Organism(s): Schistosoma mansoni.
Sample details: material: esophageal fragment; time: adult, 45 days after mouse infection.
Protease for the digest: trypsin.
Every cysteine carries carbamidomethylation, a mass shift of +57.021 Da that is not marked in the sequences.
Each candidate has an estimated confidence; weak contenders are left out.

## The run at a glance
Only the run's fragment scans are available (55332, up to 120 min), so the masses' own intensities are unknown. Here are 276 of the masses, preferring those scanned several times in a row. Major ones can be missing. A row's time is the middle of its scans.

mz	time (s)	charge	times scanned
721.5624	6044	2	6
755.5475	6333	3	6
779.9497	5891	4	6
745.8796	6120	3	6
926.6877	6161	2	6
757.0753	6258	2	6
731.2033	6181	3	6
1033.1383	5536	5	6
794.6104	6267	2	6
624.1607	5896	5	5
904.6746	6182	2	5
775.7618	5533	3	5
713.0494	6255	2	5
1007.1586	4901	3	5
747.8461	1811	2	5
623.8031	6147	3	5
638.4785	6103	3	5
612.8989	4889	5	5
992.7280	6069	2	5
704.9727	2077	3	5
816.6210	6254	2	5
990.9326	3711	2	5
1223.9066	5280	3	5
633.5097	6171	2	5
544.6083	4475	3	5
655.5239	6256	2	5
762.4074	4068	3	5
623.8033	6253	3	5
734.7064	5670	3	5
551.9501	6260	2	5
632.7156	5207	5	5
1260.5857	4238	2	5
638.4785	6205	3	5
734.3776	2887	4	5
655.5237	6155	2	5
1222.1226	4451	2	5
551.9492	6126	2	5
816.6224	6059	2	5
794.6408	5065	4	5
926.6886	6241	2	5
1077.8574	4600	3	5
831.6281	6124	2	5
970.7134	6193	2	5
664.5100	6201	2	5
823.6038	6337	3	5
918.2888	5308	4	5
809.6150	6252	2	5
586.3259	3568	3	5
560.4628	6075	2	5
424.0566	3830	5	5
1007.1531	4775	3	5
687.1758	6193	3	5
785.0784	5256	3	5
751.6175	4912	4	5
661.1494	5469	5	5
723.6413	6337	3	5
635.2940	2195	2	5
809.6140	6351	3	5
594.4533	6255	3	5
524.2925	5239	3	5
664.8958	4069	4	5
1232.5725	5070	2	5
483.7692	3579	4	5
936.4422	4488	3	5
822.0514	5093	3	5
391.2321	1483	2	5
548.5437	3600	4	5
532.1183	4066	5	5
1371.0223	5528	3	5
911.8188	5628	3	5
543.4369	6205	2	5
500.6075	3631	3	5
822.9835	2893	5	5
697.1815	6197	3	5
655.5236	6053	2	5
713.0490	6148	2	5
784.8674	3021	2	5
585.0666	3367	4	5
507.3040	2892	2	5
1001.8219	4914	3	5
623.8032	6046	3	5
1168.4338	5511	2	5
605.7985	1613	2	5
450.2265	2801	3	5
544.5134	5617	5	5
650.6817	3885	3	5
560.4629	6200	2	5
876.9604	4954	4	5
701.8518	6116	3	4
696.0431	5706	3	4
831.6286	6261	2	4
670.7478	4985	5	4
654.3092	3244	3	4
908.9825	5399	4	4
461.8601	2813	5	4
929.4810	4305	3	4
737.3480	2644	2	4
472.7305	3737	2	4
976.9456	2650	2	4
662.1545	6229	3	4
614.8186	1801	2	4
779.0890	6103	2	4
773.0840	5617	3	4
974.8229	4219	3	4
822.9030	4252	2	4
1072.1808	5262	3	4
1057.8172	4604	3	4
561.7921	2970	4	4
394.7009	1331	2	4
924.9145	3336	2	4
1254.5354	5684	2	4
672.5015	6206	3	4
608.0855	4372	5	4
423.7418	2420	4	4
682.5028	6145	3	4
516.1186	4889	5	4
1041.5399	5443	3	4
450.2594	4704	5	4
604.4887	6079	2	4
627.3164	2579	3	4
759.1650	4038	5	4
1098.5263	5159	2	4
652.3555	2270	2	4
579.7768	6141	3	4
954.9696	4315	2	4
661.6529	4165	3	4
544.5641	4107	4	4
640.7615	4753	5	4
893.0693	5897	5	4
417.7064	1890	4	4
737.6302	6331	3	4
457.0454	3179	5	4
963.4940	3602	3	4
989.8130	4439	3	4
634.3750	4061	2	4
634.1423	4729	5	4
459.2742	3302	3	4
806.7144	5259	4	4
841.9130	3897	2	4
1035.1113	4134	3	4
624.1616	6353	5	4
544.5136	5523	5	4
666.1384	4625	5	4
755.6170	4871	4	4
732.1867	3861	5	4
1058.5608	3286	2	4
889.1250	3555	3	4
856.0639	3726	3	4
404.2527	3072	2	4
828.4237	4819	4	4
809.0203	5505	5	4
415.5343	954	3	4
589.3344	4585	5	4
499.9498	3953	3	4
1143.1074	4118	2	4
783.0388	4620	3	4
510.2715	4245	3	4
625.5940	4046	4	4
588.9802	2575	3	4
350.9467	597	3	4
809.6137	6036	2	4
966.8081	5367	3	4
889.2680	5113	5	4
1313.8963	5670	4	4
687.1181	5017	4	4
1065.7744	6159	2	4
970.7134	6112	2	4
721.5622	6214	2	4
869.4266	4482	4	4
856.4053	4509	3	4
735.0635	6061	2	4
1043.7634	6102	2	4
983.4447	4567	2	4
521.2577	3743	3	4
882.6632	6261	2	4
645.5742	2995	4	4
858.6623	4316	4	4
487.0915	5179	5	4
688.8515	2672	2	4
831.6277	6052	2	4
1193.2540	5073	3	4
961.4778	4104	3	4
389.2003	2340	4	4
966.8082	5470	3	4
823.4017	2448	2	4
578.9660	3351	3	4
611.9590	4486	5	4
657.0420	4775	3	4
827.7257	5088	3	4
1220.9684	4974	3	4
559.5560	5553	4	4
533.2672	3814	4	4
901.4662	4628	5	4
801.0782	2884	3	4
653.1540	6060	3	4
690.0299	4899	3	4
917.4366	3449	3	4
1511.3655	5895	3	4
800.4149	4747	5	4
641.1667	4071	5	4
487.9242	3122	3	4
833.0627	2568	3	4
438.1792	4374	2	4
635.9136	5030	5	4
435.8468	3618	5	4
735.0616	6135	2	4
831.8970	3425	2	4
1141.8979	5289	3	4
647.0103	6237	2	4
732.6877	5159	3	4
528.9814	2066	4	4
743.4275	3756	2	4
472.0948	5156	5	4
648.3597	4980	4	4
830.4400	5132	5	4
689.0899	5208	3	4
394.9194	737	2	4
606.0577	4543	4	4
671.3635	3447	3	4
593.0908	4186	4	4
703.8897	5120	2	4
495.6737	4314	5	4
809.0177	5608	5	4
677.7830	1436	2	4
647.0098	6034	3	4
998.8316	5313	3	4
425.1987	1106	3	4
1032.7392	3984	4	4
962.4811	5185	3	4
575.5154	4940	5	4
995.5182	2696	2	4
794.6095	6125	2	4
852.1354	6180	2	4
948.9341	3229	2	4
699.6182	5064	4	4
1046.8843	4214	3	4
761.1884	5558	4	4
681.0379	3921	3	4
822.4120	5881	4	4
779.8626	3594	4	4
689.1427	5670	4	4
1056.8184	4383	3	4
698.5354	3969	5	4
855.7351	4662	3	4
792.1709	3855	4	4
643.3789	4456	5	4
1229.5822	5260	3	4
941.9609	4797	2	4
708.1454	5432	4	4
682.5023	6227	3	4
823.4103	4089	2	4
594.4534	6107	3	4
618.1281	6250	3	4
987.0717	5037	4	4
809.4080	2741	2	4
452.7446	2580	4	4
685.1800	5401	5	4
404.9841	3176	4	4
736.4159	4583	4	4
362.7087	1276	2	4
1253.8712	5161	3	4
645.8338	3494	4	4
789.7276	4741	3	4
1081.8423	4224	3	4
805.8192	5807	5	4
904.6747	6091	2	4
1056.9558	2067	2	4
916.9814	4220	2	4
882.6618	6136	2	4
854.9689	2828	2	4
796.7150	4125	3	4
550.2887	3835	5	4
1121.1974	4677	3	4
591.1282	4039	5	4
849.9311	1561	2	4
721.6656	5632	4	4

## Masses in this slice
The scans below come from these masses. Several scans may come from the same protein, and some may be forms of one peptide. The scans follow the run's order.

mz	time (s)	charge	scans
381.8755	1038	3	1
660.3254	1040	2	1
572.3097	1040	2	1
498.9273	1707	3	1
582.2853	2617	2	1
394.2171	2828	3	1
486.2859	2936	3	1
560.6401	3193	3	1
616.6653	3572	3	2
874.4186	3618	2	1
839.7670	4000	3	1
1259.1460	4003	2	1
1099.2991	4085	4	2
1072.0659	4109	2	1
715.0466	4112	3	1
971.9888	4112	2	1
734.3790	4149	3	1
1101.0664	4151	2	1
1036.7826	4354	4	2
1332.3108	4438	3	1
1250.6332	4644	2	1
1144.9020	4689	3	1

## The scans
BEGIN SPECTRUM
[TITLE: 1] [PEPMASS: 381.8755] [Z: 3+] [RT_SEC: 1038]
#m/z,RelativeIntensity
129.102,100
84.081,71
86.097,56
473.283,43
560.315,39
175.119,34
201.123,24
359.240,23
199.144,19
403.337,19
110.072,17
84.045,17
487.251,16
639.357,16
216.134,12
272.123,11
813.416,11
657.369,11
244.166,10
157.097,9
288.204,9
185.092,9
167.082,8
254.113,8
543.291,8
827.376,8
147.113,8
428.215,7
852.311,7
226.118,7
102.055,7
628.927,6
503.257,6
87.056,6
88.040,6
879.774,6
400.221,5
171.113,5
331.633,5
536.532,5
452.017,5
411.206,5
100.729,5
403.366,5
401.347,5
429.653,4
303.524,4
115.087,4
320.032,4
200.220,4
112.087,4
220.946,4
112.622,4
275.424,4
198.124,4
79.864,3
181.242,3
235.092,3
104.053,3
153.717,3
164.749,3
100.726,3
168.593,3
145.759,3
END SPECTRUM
Interpreted peaks: 175.119 is y1, 288.204 is y2, 359.240 is y3, 473.283 is y4, 560.315 is y5, 657.369 is y6, 216.134 is b2, 157.097 is b3²⁺, 400.221 is b4, 487.251 is b5, 543.291 is y5-NH3, 639.357 is y6-H2O, 813.416 is y8-H2O, 198.124 is b2-H2O, 254.113 is int PSS-H2O, 272.123 is int PSS, 84.081 is imm. K-NH3, 86.097 is imm. L/I, 87.056 is imm. N, 112.087 is imm. R-NH3
Suggested sequence: SKPSSPSNAIR - 99%

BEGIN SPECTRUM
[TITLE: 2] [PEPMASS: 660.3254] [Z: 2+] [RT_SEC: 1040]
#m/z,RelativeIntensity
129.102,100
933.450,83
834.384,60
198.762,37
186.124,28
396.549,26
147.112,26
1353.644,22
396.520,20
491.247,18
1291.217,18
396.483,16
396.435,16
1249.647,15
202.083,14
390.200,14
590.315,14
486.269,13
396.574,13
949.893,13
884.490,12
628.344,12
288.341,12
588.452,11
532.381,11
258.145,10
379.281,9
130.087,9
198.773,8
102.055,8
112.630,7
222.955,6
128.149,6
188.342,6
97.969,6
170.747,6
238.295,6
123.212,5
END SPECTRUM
Interpreted peaks: 147.112 is y1, 390.200 is y3, 491.247 is y4, 590.315 is y5, 834.384 is y7, 933.450 is y8, 202.083 is b2, 486.269 is b5, 129.102 is y1-H2O, 130.087 is y1-NH3, 258.145 is y2-H2O, 102.055 is imm. E
Suggested sequence: SNGKVDEVTNEK - 99%

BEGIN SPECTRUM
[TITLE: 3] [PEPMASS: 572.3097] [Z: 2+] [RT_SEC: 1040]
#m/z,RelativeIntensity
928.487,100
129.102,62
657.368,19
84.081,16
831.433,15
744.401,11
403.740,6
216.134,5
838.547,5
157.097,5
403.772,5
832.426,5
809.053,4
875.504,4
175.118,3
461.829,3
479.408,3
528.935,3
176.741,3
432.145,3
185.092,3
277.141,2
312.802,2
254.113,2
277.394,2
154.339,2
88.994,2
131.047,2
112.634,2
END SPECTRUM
Same neutral mass as scan 1, in a different charge state and at about the same time. The peaks in common include scan 1's b2, y1 and y6.
Interpreted peaks: 175.118 is y1, 657.368 is y6, 744.401 is y7, 831.433 is y8, 928.487 is y9, 216.134 is b2, 157.097 is int PS-CO, 185.092 is int PS, 84.081 is imm. K-NH3
Suggested sequence: SKPSSPSNAIR - 99%

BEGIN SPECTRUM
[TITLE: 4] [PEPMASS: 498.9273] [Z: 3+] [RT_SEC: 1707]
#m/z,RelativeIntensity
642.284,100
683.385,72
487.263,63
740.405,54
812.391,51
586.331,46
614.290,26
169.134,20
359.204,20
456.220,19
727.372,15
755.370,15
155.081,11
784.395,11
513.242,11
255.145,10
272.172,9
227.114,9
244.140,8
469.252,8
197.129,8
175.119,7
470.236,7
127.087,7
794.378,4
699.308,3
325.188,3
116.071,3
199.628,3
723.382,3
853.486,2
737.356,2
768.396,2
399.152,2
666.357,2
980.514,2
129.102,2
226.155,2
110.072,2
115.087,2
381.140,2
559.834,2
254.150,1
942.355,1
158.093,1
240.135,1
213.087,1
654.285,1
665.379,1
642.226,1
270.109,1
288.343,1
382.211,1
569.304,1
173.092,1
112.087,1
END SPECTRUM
Interpreted peaks: 175.119 is y1, 272.172 is y2, 359.204 is y3, 487.263 is y4, 586.331 is y5, 683.385 is y6, 740.405 is y7, 853.486 is y8, 244.140 is b2, 456.220 is b4, 513.242 is b5, 642.284 is b6, 755.370 is b7, 812.391 is b8, 158.093 is y1-NH3, 255.145 is y2-NH3, 469.252 is y4-H2O, 470.236 is y4-NH3, 569.304 is y5-NH3, 665.379 is y6-H2O, 666.357 is y6-NH3, 723.382 is y7-NH3, 227.114 is b2-NH3, 737.356 is b7-H2O, 794.378 is b8-H2O, 614.290 is a6, 727.372 is a7, 784.395 is a8, 127.087 is int GP-CO, 155.081 is int GP, 169.134 is int PV-CO, 197.129 is int PV, 213.087 is int PD, 254.150 is int GPV, 270.109 is int PDG, 325.188 is int PVQ, 382.211 is int GPVQ, 399.152 is int PDGE, 112.087 is imm. R-NH3
Suggested sequence: SRPDGELGPVQSPR - 99%

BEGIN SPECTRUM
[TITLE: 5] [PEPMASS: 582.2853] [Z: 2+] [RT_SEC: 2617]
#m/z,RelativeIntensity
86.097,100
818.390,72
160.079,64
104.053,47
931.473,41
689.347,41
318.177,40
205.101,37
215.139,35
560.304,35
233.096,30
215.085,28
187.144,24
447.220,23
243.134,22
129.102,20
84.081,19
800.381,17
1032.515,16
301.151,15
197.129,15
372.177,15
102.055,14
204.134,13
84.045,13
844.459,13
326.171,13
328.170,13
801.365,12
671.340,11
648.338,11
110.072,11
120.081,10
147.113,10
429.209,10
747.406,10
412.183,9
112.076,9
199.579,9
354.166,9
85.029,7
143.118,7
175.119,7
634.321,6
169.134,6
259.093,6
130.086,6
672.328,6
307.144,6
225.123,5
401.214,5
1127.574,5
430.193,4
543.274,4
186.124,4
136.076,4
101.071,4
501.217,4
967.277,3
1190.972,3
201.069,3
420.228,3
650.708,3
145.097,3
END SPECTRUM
Interpreted peaks: 147.113 is y1, 204.134 is y2, 318.177 is y3, 447.220 is y4, 560.304 is y5, 689.347 is y6, 818.390 is y7, 931.473 is y8, 1032.515 is y9, 233.096 is b2, 129.102 is y1-H2O, 130.086 is y1-NH3, 186.124 is y2-H2O, 301.151 is y3-NH3, 429.209 is y4-H2O, 430.193 is y4-NH3, 543.274 is y5-NH3, 671.340 is y6-H2O, 800.381 is y7-H2O, 801.365 is y7-NH3, 215.085 is b2-H2O, 328.170 is b3-H2O, 205.101 is a2, 187.144 is int TI-CO, 197.129 is int TI-H2O, 215.139 is int TI, 225.123 is int IE-H2O, 243.134 is int IE, 259.093 is int EE, 354.166 is int IEE-H2O, 372.177 is int IEE, 501.217 is int EELE, 84.045 is imm. E-H2O, 84.081 is imm. K-NH3, 86.097 is imm. L/I, 102.055 is imm. E, 104.053 is imm. M
Suggested sequence: MTIEELENGK - 99%

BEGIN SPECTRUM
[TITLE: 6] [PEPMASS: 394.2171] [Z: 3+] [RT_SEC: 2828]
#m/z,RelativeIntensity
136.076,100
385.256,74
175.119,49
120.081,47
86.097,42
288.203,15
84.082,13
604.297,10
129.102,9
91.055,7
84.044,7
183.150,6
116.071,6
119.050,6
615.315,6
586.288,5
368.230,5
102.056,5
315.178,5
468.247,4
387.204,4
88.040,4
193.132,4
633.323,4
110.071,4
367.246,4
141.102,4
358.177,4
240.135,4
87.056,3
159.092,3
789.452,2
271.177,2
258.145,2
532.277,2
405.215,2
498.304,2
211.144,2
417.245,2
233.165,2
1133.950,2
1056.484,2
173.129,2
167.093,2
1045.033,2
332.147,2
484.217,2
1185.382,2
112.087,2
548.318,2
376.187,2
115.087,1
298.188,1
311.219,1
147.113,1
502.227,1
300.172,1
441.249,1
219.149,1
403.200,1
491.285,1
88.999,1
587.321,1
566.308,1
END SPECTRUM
Interpreted peaks: 175.119 is y1, 288.203 is y2, 385.256 is y3, 193.132 is y3²⁺, 548.318 is y4, 258.145 is b2, 633.323 is b5, 271.177 is y2-NH3, 367.246 is y3-H2O, 368.230 is y3-NH3, 240.135 is b2-H2O, 468.247 is b4-H2O, 615.315 is b5-H2O, 102.056 is a1, 183.150 is int PL-CO, 211.144 is int PL, 376.187 is int LDF, 84.044 is imm. E-H2O, 84.082 is imm. K-NH3, 86.097 is imm. L/I, 88.040 is imm. D, 112.087 is imm. R-NH3, 120.081 is imm. F, 136.076 is imm. Y
Suggested sequence: EKLDFYPLR - 99%

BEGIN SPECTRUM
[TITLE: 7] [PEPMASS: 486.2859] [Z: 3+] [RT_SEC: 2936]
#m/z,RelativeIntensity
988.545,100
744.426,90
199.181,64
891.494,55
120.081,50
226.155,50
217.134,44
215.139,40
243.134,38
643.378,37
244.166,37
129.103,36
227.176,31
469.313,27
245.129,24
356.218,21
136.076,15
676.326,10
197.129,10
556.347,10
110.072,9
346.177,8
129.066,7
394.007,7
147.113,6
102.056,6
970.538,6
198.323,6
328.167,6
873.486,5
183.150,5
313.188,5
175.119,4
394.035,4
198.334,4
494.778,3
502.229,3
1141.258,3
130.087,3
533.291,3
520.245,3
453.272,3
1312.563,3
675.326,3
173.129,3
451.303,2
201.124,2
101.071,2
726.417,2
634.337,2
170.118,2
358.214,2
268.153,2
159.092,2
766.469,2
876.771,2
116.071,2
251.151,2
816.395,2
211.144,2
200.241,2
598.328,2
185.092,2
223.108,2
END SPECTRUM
Interpreted peaks: 147.113 is y1, 244.166 is y2, 469.313 is y4, 556.347 is y5, 643.378 is y6, 744.426 is y7, 891.494 is y8, 494.778 is y9²⁺, 227.176 is b2, 356.218 is b3, 988.545 is b9, 129.103 is y1-H2O, 130.087 is y1-NH3, 226.155 is y2-H2O, 451.303 is y4-H2O, 313.188 is y6-H2O²⁺, 726.417 is y7-H2O, 873.486 is y8-H2O, 199.181 is a2, 183.150 is int IP-CO, 185.092 is int SP, 211.144 is int IP, 215.139 is int LE-CO, 217.134 is int PF-CO, 243.134 is int LE, 245.129 is int PF, 328.167 is int PFT-H2O, 346.177 is int PFT, 358.214 is int IPF, 453.272 is int LEIP, 520.245 is int PFTSS, 102.056 is imm. E, 120.081 is imm. F
Suggested sequence: ILEIPFTSSPKPK - 99%

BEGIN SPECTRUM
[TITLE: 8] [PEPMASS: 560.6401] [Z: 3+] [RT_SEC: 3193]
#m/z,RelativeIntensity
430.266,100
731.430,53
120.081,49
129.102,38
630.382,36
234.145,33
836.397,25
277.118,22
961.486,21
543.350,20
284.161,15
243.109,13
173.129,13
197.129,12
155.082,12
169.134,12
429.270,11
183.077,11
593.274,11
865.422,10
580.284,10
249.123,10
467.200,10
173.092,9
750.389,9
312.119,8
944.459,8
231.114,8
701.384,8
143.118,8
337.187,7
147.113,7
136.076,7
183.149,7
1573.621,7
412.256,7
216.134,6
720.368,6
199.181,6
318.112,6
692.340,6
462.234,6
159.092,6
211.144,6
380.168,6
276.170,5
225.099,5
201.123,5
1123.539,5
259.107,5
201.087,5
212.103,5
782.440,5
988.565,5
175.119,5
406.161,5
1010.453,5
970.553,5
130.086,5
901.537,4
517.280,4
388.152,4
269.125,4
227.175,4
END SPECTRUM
Interpreted peaks: 147.113 is y1, 234.145 is y2, 430.266 is y4, 543.350 is y5, 630.382 is y6, 731.430 is y7, 901.537 is y9, 988.565 is y10, 276.170 is b2, 462.234 is b4, 593.274 is b5, 692.340 is b6, 836.397 is b8, 129.102 is y1-H2O, 130.086 is y1-NH3, 216.134 is y2-H2O, 412.256 is y4-H2O, 970.553 is y10-H2O, 169.134 is int PV-CO, 173.129 is int SL-CO, 183.149 is int LP-CO, 197.129 is int PV, 201.123 is int SL, 211.144 is int LP, 284.161 is int PVS, 318.112 is int ADM, 120.081 is imm. F
Suggested sequence: FKADMVSGLTSLPVSK - 99%

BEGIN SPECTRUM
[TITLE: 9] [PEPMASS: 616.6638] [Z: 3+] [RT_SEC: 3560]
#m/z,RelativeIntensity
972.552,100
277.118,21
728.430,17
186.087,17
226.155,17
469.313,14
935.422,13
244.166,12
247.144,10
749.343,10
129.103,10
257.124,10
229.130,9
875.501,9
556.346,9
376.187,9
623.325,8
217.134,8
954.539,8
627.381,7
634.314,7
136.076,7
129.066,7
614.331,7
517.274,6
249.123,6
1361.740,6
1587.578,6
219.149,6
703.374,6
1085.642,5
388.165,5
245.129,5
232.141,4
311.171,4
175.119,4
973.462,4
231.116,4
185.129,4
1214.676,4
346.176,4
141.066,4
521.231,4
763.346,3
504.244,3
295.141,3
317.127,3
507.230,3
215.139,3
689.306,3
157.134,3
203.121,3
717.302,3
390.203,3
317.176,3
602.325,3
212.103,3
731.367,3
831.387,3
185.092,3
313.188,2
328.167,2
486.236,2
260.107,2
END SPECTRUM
Interpreted peaks: 244.166 is y2, 469.313 is y4, 556.346 is y5, 627.381 is y6, 728.430 is y7, 875.501 is y8, 972.552 is y9, 1085.642 is y10, 1214.676 is y11, 1361.740 is y12, 129.066 is b2, 186.087 is b3, 257.124 is b4, 388.165 is b5, 763.346 is b8, 129.103 is y1-H2O, 226.155 is y2-H2O, 954.539 is y9-H2O, 229.130 is a4, 185.092 is int SP, 203.121 is int MV-CO, 217.134 is int PF-CO, 219.149 is int VF-CO, 231.116 is int MV, 245.129 is int PF, 247.144 is int VF, 249.123 is int FT, 260.107 is int GAM, 277.118 is int FE, 313.188 is int SPK, 317.127 is int GGAM, 328.167 is int PFT-H2O, 346.176 is int PFT, 376.187 is int VFE, 390.203 is int FEI, 504.244 is int PFTAS, 507.230 is int MVFE
Suggested sequence: AGGAMVFEIPFTASPKPK - 99%

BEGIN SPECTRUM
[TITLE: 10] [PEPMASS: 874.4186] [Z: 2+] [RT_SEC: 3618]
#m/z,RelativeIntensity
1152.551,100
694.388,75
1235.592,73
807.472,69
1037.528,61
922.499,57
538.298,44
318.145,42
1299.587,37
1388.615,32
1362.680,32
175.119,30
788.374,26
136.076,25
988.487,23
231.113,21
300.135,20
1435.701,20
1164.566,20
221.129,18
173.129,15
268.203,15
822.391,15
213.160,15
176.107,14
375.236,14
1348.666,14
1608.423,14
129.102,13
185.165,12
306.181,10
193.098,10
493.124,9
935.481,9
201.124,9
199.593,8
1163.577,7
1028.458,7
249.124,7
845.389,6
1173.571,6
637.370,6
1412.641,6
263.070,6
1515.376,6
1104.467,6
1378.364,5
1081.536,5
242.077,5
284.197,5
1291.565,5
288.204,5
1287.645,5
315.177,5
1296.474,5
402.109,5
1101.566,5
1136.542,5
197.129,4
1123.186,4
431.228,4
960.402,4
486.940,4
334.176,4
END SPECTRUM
Interpreted peaks: 175.119 is y1, 288.204 is y2, 375.236 is y3, 538.298 is y4, 637.370 is y5, 694.388 is y6, 807.472 is y7, 922.499 is y8, 1037.528 is y9, 1152.551 is y10, 1299.587 is y11, 249.124 is b2, 1235.592 is y11-CH4SO, 1348.666 is y12-CH4SO, 1435.701 is y13-CH4SO, 231.113 is b2-H2O, 318.145 is b3-H2O, 431.228 is b4-H2O, 221.129 is a2, 173.129 is int SL-CO, 201.124 is int SL, 263.070 is int M[Oxidation]D, 493.124 is int M[Oxidation]DDD, 136.076 is imm. Y
Suggested sequence: FTSLM[Oxidation]DDDLGVYSLR - 99%

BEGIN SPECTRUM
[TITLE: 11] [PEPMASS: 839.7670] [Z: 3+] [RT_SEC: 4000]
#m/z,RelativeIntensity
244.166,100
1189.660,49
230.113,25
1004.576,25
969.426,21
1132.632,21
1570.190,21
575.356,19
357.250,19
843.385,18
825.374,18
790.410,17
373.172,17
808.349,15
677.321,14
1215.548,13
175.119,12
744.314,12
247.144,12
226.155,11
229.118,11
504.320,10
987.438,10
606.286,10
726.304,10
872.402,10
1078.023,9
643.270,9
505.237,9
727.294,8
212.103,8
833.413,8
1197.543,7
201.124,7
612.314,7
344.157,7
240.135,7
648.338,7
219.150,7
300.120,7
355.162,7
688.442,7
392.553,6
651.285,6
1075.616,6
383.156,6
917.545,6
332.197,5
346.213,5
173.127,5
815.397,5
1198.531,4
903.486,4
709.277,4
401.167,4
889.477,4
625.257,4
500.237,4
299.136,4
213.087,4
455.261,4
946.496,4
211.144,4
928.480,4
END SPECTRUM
Interpreted peaks: 244.166 is y2, 357.250 is y3, 504.320 is y4, 575.356 is y5, 688.442 is y6, 917.545 is y8, 1004.576 is y9, 1075.616 is y10, 1132.632 is y11, 1189.660 is y12, 230.113 is b2, 344.157 is b3, 643.270 is b6, 744.314 is b7, 843.385 is b8, 987.438 is b10, 1215.548 is b12, 226.155 is y2-H2O, 212.103 is b2-H2O, 213.087 is b2-NH3, 625.257 is b6-H2O, 726.304 is b7-H2O, 727.294 is b7-NH3, 825.374 is b8-H2O, 969.426 is b10-H2O, 1197.543 is b12-H2O, 1198.531 is b12-NH3, 173.127 is int TV-CO, 201.124 is int TV, 211.144 is int IP, 229.118 is int LD, 299.136 is int NPS, 300.120 is int PSD, 332.197 is int IAF, 373.172 is int DTVG, 401.167 is int PSDT, 500.237 is int PSDTV
Suggested sequence: QTNPSDTVGSLDLGGASTQIAFIPK - 99%

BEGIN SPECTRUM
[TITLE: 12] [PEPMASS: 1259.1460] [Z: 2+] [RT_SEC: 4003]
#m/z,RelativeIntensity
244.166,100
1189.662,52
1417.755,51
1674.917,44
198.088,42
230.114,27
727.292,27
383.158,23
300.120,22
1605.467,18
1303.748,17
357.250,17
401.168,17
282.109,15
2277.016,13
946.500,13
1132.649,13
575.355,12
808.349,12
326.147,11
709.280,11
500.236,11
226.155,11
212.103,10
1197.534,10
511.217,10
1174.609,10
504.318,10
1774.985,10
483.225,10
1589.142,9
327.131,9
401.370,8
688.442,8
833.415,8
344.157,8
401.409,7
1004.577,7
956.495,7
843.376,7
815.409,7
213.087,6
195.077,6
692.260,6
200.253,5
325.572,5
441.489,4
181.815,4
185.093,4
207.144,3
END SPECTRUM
The same neutral mass as scan 11, in a different charge state and at about the same time. The peaks in common include scan 11's y2, y3, y4, y5, y6, y9, y11 and y12.
Interpreted peaks: 244.166 is y2, 357.250 is y3, 504.318 is y4, 575.355 is y5, 688.442 is y6, 1004.577 is y9, 1132.649 is y11, 1189.662 is y12, 1417.755 is y14, 1674.917 is y17, 230.114 is b2, 344.157 is b3, 843.376 is b8, 226.155 is y2-H2O, 212.103 is b2-H2O, 213.087 is b2-NH3, 326.147 is b3-H2O, 327.131 is b3-NH3, 511.217 is b5-NH3, 727.292 is b7-NH3, 1197.534 is b12-H2O, 185.093 is int PS, 282.109 is int PSD-H2O, 300.120 is int PSD, 401.168 is int PSDT, 500.236 is int PSDTV
Suggested sequence: QTNPSDTVGSLDLGGASTQIAFIPK - 99%

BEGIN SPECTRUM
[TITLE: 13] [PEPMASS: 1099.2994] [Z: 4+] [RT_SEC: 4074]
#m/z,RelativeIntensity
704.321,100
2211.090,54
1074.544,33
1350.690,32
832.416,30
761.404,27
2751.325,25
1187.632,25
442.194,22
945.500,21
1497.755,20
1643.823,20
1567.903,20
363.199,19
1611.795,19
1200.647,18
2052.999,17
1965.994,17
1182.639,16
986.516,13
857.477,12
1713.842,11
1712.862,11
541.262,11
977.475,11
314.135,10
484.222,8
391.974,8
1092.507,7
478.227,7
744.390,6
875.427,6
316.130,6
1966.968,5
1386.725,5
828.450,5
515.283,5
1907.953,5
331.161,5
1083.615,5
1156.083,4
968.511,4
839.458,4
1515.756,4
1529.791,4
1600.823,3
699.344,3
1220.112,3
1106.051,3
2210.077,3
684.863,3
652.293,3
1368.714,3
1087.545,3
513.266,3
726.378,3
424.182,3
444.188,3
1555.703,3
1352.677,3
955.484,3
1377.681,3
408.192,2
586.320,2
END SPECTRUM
Interpreted peaks: 363.199 is y3, 478.227 is y4, 704.321 is y6, 832.416 is y7, 945.500 is y8, 1074.544 is y9, 1187.632 is y10, 1350.690 is y11, 1497.755 is y12, 1611.795 is y13, 1712.862 is y14, 1965.994 is y17, 2211.090 is y20, 1106.051 is y20²⁺, 2751.325 is y25, 515.283 is b5, 744.390 is b7, 857.477 is b8, 986.516 is b9, 1200.647 is b11, 1386.725 is b12, 1515.756 is b13, 1643.823 is b14, 726.378 is b7-H2O, 839.458 is b8-H2O, 968.511 is b9-H2O, 1182.639 is b11-H2O, 1368.714 is b12-H2O, 684.863 is b12-H2O²⁺, 314.135 is int PTD, 316.130 is int WE, 442.194 is int QPTD, 444.188 is int WEQ, 541.262 is int PTDQV
Suggested sequence: ASIKDQTIELTWEQPTDQVSASGPVTNFYIELKPEDSTR - 99%
Likely also present: FSQLDVNAPEFIPGQPFYYKPEGVISCNTDSEPSTETVK (4+, m/z 1098.53): 761.404 is y7, 875.427 is b8, 977.475 is y9, 1092.507 is y10

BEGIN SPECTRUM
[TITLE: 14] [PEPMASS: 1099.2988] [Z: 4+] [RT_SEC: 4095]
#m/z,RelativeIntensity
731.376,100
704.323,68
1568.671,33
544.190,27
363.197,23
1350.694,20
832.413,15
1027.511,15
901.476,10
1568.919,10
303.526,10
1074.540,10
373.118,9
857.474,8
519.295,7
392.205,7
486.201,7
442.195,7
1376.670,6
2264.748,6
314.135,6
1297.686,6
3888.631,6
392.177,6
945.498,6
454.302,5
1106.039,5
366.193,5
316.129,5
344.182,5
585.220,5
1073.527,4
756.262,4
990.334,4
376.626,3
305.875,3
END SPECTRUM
The same precursor as scan 13 and at about the same time. Recurring here: that scan's b8, y3, y6, y7, y8, y9, y11 and y20²⁺.
Interpreted peaks: 363.197 is y3, 704.323 is y6, 832.413 is y7, 945.498 is y8, 1074.540 is y9, 1350.694 is y11, 1106.039 is y20²⁺, 857.474 is b8, 314.135 is int PTD, 344.182 is int TIE, 442.195 is int QPTD
Suggested sequence: ASIKDQTIELTWEQPTDQVSASGPVTNFYIELKPEDSTR - 60%

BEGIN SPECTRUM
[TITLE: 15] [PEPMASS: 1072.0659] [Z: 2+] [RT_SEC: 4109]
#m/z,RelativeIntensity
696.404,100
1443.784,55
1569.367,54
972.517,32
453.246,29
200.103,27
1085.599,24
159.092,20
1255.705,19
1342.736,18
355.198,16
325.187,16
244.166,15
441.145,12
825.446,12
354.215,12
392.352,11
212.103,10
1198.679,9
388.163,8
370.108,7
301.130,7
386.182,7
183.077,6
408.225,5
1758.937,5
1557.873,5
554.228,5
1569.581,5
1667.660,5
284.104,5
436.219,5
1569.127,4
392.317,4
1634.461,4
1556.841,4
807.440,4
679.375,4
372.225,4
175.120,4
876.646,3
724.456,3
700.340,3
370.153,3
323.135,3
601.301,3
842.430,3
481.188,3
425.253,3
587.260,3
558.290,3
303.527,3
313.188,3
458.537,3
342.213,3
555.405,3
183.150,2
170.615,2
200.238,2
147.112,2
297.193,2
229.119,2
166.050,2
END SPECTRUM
Interpreted peaks: 147.112 is y1, 244.166 is y2, 372.225 is y3, 696.404 is y6, 825.446 is y7, 972.517 is y8, 1085.599 is y9, 1198.679 is y10, 1255.705 is y11, 1342.736 is y12, 1443.784 is y13, 200.103 is b2, 386.182 is b3, 587.260 is b5, 700.340 is b6, 354.215 is y3-H2O, 355.198 is y3-NH3, 679.375 is y6-NH3, 807.440 is y7-H2O, 183.077 is b2-NH3, 212.103 is int PN, 301.130 is int WN, 325.187 is int PNI, 370.153 is int WNS-H2O, 388.163 is int WNS, 453.246 is int PNIQ, 159.092 is imm. W
Suggested sequence: AQWNSLTSGIIFEPNIQPK - 99%

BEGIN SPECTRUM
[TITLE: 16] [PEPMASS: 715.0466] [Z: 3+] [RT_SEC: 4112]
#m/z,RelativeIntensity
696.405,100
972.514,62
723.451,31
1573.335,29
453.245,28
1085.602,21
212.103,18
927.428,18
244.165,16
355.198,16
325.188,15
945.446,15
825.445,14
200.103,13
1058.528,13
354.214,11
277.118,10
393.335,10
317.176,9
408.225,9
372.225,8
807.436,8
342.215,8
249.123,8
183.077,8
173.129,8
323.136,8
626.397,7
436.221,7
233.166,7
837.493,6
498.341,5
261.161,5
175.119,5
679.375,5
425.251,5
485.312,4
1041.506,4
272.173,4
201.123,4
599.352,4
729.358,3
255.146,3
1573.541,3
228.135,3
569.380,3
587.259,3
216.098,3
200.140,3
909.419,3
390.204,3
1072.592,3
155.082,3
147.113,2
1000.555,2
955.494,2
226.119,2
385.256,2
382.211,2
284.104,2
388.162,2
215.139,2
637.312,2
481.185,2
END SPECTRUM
The same neutral mass as scan 15, at another charge and at about the same time. The peaks in common include that scan's b5, y1, y2, y3, y6, y7, y8 and y9.
Interpreted peaks: 147.113 is y1, 244.165 is y2, 372.225 is y3, 485.312 is y4, 599.352 is y5, 696.405 is y6, 825.445 is y7, 972.514 is y8, 1085.602 is y9, 200.103 is b2, 587.259 is b5, 945.446 is b9, 1058.528 is b10, 354.214 is y3-H2O, 355.198 is y3-NH3, 679.375 is y6-NH3, 807.436 is y7-H2O, 955.494 is y8-NH3, 183.077 is b2-NH3, 927.428 is b9-H2O, 1041.506 is b10-NH3, 173.129 is int SL-CO, 200.140 is int NI-CO, 201.123 is int SL, 212.103 is int PN, 215.139 is int LT, 226.119 is int QP, 228.135 is int NI, 233.166 is int IF-CO, 249.123 is int FE-CO, 261.161 is int IF, 277.118 is int FE, 325.188 is int PNI, 388.162 is int WNS, 390.204 is int IFE, 453.245 is int PNIQ
Suggested sequence: AQWNSLTSGIIFEPNIQPK - 99%

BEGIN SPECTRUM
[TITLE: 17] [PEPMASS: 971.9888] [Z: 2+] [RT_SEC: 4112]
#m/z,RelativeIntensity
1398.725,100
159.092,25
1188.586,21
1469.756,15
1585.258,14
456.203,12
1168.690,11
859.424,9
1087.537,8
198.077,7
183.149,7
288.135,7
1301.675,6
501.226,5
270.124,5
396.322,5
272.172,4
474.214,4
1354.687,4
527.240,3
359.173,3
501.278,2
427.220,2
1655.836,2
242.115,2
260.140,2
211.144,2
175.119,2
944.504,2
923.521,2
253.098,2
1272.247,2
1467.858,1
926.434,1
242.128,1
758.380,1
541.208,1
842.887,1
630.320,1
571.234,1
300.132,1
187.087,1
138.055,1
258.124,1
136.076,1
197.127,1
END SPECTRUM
Interpreted peaks: 175.119 is y1, 272.172 is y2, 501.278 is y4, 630.320 is y5, 758.380 is y6, 859.424 is y7, 1087.537 is y9, 1188.586 is y10, 1301.675 is y11, 1398.725 is y12, 1469.756 is y13, 1655.836 is y14, 288.135 is b2, 474.214 is b3, 270.124 is b2-H2O, 456.203 is b3-H2O, 527.240 is b4-H2O, 260.140 is a2, 183.149 is int PI-CO, 211.144 is int PI, 258.124 is int WA, 359.173 is int TWA, 427.220 is int PITD, 159.092 is imm. W
Suggested sequence: WTWAPITDLTQEQTPR - 99%

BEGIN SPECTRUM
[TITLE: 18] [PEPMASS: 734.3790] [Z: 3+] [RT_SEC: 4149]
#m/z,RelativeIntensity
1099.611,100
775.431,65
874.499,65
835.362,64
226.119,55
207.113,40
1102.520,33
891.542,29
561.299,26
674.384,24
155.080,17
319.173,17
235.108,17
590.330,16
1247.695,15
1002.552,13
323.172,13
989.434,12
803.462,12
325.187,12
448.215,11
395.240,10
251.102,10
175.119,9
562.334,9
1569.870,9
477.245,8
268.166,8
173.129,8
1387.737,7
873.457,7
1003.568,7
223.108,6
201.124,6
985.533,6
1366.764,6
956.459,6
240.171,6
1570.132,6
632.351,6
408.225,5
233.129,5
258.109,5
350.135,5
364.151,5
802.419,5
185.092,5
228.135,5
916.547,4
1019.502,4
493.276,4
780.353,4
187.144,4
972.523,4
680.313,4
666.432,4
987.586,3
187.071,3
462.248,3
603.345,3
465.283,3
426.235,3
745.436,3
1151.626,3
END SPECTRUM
Interpreted peaks: 175.119 is y1, 319.173 is y3, 448.215 is y4, 561.299 is y5, 674.384 is y6, 775.431 is y7, 874.499 is y8, 1002.552 is y9, 1099.611 is y10, 1366.764 is y13, 251.102 is b2, 835.362 is b8, 989.434 is b10, 1102.520 is b11, 985.533 is y9-NH3, 223.108 is a2, 155.080 is int PG, 173.129 is int VT-CO, 201.124 is int VT, 207.113 is int SF-CO, 226.119 is int PQ, 228.135 is int QV, 235.108 is int SF, 268.166 is int PGI, 323.172 is int PPGA, 325.187 is int PQV, 350.135 is int SFD, 426.235 is int PQVT, 477.245 is int PPGAPG, 493.276 is int PGIPQ
Suggested sequence: YSFDPPGAPGIPQVTILESGR - 99%

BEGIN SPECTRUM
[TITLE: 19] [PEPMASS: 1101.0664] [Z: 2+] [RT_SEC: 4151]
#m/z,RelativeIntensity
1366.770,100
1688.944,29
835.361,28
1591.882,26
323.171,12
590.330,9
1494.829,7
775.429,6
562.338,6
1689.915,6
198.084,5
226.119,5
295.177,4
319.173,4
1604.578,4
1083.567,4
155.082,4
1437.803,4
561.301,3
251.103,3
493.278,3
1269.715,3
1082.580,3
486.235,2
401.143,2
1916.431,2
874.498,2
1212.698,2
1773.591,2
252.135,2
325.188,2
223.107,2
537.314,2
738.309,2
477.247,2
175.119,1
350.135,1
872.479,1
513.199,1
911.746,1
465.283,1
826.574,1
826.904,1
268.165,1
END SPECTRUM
Same neutral mass as scan 18, at another charge and at about the same time. Recurring here: that scan's b2, b8, y1, y3, y5, y7, y8 and y13.
Interpreted peaks: 175.119 is y1, 319.173 is y3, 561.301 is y5, 775.429 is y7, 874.498 is y8, 1212.698 is y11, 1269.715 is y12, 1366.770 is y13, 1437.803 is y14, 1494.829 is y15, 1591.882 is y16, 1688.944 is y17, 251.103 is b2, 513.199 is b4, 835.361 is b8, 1082.580 is y10-NH3, 223.107 is a2, 155.082 is int PG, 226.119 is int PQ, 252.135 is int PPG, 268.165 is int PGI, 323.171 is int PPGA, 325.188 is int PQV, 350.135 is int SFD, 477.247 is int PPGAPG, 493.278 is int PGIPQ
Suggested sequence: YSFDPPGAPGIPQVTILESGR - 99%

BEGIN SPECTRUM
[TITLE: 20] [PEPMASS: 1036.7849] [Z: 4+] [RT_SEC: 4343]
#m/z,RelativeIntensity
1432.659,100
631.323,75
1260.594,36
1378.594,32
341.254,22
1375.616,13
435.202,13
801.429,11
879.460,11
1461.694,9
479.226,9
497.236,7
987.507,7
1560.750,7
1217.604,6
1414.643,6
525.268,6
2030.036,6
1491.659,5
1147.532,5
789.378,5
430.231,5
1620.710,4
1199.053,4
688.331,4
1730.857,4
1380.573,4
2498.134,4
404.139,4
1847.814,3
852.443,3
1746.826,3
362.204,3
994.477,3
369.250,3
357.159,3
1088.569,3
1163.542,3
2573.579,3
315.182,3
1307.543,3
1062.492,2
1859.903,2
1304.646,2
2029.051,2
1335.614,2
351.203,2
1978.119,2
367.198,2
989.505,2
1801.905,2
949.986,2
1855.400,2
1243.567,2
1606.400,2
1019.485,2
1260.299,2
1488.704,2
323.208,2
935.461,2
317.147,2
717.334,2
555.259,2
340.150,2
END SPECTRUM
Interpreted peaks: 367.198 is y3, 879.460 is y9, 994.477 is y10, 555.259 is y11²⁺, 1335.614 is y13, 1432.659 is y14, 1560.750 is y15, 1746.826 is y16, 1859.903 is y17, 369.250 is b4, 1414.643 is y14-H2O, 341.254 is a4, 323.208 is int KPP, 351.203 is int VPGP
Suggested sequence: VLGVPGPVTSLEAHVESPTEVSVLWKPPEDDGGSPLTGYK - 90%
Likely also present: DFETAITHYDNAIELDPTCITYYTNK (3+, m/z 1036.81): 362.204 is y3, 525.268 is y4, 688.331 is y5, 789.378 is y6, 1062.492 is y8, 1163.542 is y9, 1260.594 is y10, 1375.616 is y11, 1378.594 is b12, 1488.704 is y12, 1620.710 is b14

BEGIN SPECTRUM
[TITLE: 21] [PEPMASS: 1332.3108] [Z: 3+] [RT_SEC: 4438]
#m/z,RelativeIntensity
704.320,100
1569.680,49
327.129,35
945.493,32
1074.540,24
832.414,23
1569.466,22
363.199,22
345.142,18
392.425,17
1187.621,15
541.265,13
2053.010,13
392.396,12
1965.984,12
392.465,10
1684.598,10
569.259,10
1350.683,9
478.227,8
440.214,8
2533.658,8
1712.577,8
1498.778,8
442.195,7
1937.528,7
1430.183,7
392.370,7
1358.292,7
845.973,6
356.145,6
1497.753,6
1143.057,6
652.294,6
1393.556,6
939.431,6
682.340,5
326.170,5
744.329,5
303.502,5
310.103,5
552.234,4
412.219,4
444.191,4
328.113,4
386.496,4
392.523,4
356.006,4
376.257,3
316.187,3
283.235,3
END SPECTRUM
Compared with scan 13, this peptide measures about 399.26 Da lighter. Shared peaks include scan 13's y6, y7, y8, y9, y10, y11, y12 and y17. Shifted by that mass: scan 13's b7 to 345.142 (b3 here).
Interpreted peaks: 363.199 is y3, 478.227 is y4, 704.320 is y6, 832.414 is y7, 945.493 is y8, 1074.540 is y9, 1187.621 is y10, 1350.683 is y11, 1497.753 is y12, 1965.984 is y17, 2053.010 is y18, 345.142 is b3, 327.129 is b3-H2O, 328.113 is b3-NH3, 440.214 is b4-H2O, 569.259 is b5-H2O, 682.340 is b6-H2O, 412.219 is int PVTN, 442.195 is int QPTD
Suggested sequence: DQTIELTWEQPTDQVSASGPVTNFYIELKPEDSTR - 90%

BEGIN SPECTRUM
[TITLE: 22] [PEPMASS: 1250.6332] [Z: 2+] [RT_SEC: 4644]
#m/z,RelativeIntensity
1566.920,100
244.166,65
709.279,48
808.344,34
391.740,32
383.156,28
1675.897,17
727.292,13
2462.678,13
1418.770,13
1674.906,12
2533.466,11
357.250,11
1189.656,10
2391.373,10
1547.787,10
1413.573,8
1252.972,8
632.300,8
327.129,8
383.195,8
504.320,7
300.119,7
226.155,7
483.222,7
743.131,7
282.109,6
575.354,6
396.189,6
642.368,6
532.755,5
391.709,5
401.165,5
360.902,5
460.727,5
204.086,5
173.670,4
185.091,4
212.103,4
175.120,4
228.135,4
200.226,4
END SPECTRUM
Compared with scan 12, the neutral mass is about 17.03 Da lighter. Shared peaks include scan 12's y2, y3, y4, y5, y12 and y17. Moved by the same mass: scan 12's b3 to 327.129.
Interpreted peaks: 244.166 is y2, 357.250 is y3, 504.320 is y4, 575.354 is y5, 1189.656 is y12, 1674.906 is y17, 327.129 is b3, 727.292 is b7, 226.155 is y2-H2O, 709.279 is b7-H2O, 808.344 is b8-H2O, 185.091 is a2, 228.135 is int LGG, 282.109 is int PSD-H2O, 300.119 is int PSD, 401.165 is int PSDT, 1675.897 is y17 13C
Suggested sequence: [Gln->pyro-Glu]-QTNPSDTVGSLDLGGASTQIAFIPK - 90%

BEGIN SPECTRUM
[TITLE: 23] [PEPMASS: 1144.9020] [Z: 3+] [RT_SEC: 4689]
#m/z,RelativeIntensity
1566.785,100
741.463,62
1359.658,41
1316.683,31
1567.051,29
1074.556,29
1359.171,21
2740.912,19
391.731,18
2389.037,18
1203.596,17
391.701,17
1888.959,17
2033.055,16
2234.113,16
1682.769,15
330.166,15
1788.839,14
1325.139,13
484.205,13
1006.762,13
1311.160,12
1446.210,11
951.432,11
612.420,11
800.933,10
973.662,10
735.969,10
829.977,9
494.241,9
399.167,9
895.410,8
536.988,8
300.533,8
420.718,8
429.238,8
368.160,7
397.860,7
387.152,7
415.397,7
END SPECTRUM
Interpreted peaks: 612.420 is y5, 741.463 is y6, 1074.556 is y9, 1203.596 is y10, 1316.683 is y11, 2033.055 is y17, 2234.113 is y20, 1359.171 is y25²⁺, 429.238 is b4, 330.166 is int SLE, 387.152 is int PSSD, 484.205 is int PPSSD
Suggested sequence: VSLEWTPPSSDGGSPITEYLIESMDERPIVK - 90%

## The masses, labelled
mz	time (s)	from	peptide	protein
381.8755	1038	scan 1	SKPSSPSNAIR	a variant or close relative of Titin (A0A5K4F423)
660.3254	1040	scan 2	SNGKVDEVTNEK	ATPDase1
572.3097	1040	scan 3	SKPSSPSNAIR	a variant or close relative of Titin (A0A5K4F423)
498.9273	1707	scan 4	SRPDGELGPVQSPR	Titin (A0A5K4F423)
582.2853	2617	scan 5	MTIEELENGK	Titin (A0A5K4F423)
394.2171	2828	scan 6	EKLDFYPLR	ATPDase1
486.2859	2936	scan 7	ILEIPFTSSPKPK	Titin (A0A5K4F423)
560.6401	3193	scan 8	FKADMVSGLTSLPVSK	Titin (A0A5K4F423)
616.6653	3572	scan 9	AGGAMVFEIPFTASPKPK	Titin (A0A5K4F423)
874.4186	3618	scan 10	FTSLM[Oxidation]DDDLGVYSLR	Titin (A0A5K4F423)
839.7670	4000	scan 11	QTNPSDTVGSLDLGGASTQIAFIPK	ATPDase1
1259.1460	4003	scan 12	QTNPSDTVGSLDLGGASTQIAFIPK	ATPDase1
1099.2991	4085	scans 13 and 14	ASIKDQTIELTWEQPTDQVSASGPVTNFYIELKPEDSTR	Titin (A0A5K4F423)
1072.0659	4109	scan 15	AQWNSLTSGIIFEPNIQPK	Titin (A0A5K4F423)
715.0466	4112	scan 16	AQWNSLTSGIIFEPNIQPK	Titin (A0A5K4F423)
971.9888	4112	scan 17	WTWAPITDLTQEQTPR	Titin (A0A5K4F423)
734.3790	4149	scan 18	YSFDPPGAPGIPQVTILESGR	Titin (A0A5K4F423)
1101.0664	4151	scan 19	YSFDPPGAPGIPQVTILESGR	Titin (A0A5K4F423)
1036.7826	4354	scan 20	VLGVPGPVTSLEAHVESPTEVSVLWKPPEDDGGSPLTGYK	Titin (A0A5K4F423)
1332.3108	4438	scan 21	DQTIELTWEQPTDQVSASGPVTNFYIELKPEDSTR	Titin (A0A5K4F423)
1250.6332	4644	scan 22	[Gln->pyro-Glu]-QTNPSDTVGSLDLGGASTQIAFIPK	ATPDase1
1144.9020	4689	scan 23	VSLEWTPPSSDGGSPITEYLIESMDERPIVK	Titin (A0A5K4F423)

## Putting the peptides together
- Scans 1, 3, 4, 5, 7, 8, 9, 10, 13, 15, 16, 17, 18, 19, 20, 21 and 23: 14 peptides of Titin (A0A5K4F423) or of its close relatives. Scan 14 may belong here too.
- Scans 2, 6, 11, 12 and 22: 3 peptides of ATP-diphosphohydrolase 1 (ATPDase1, Q7YTA4). These scans cover residues 98-109, 221-245 and 253-261 of its 544 residues.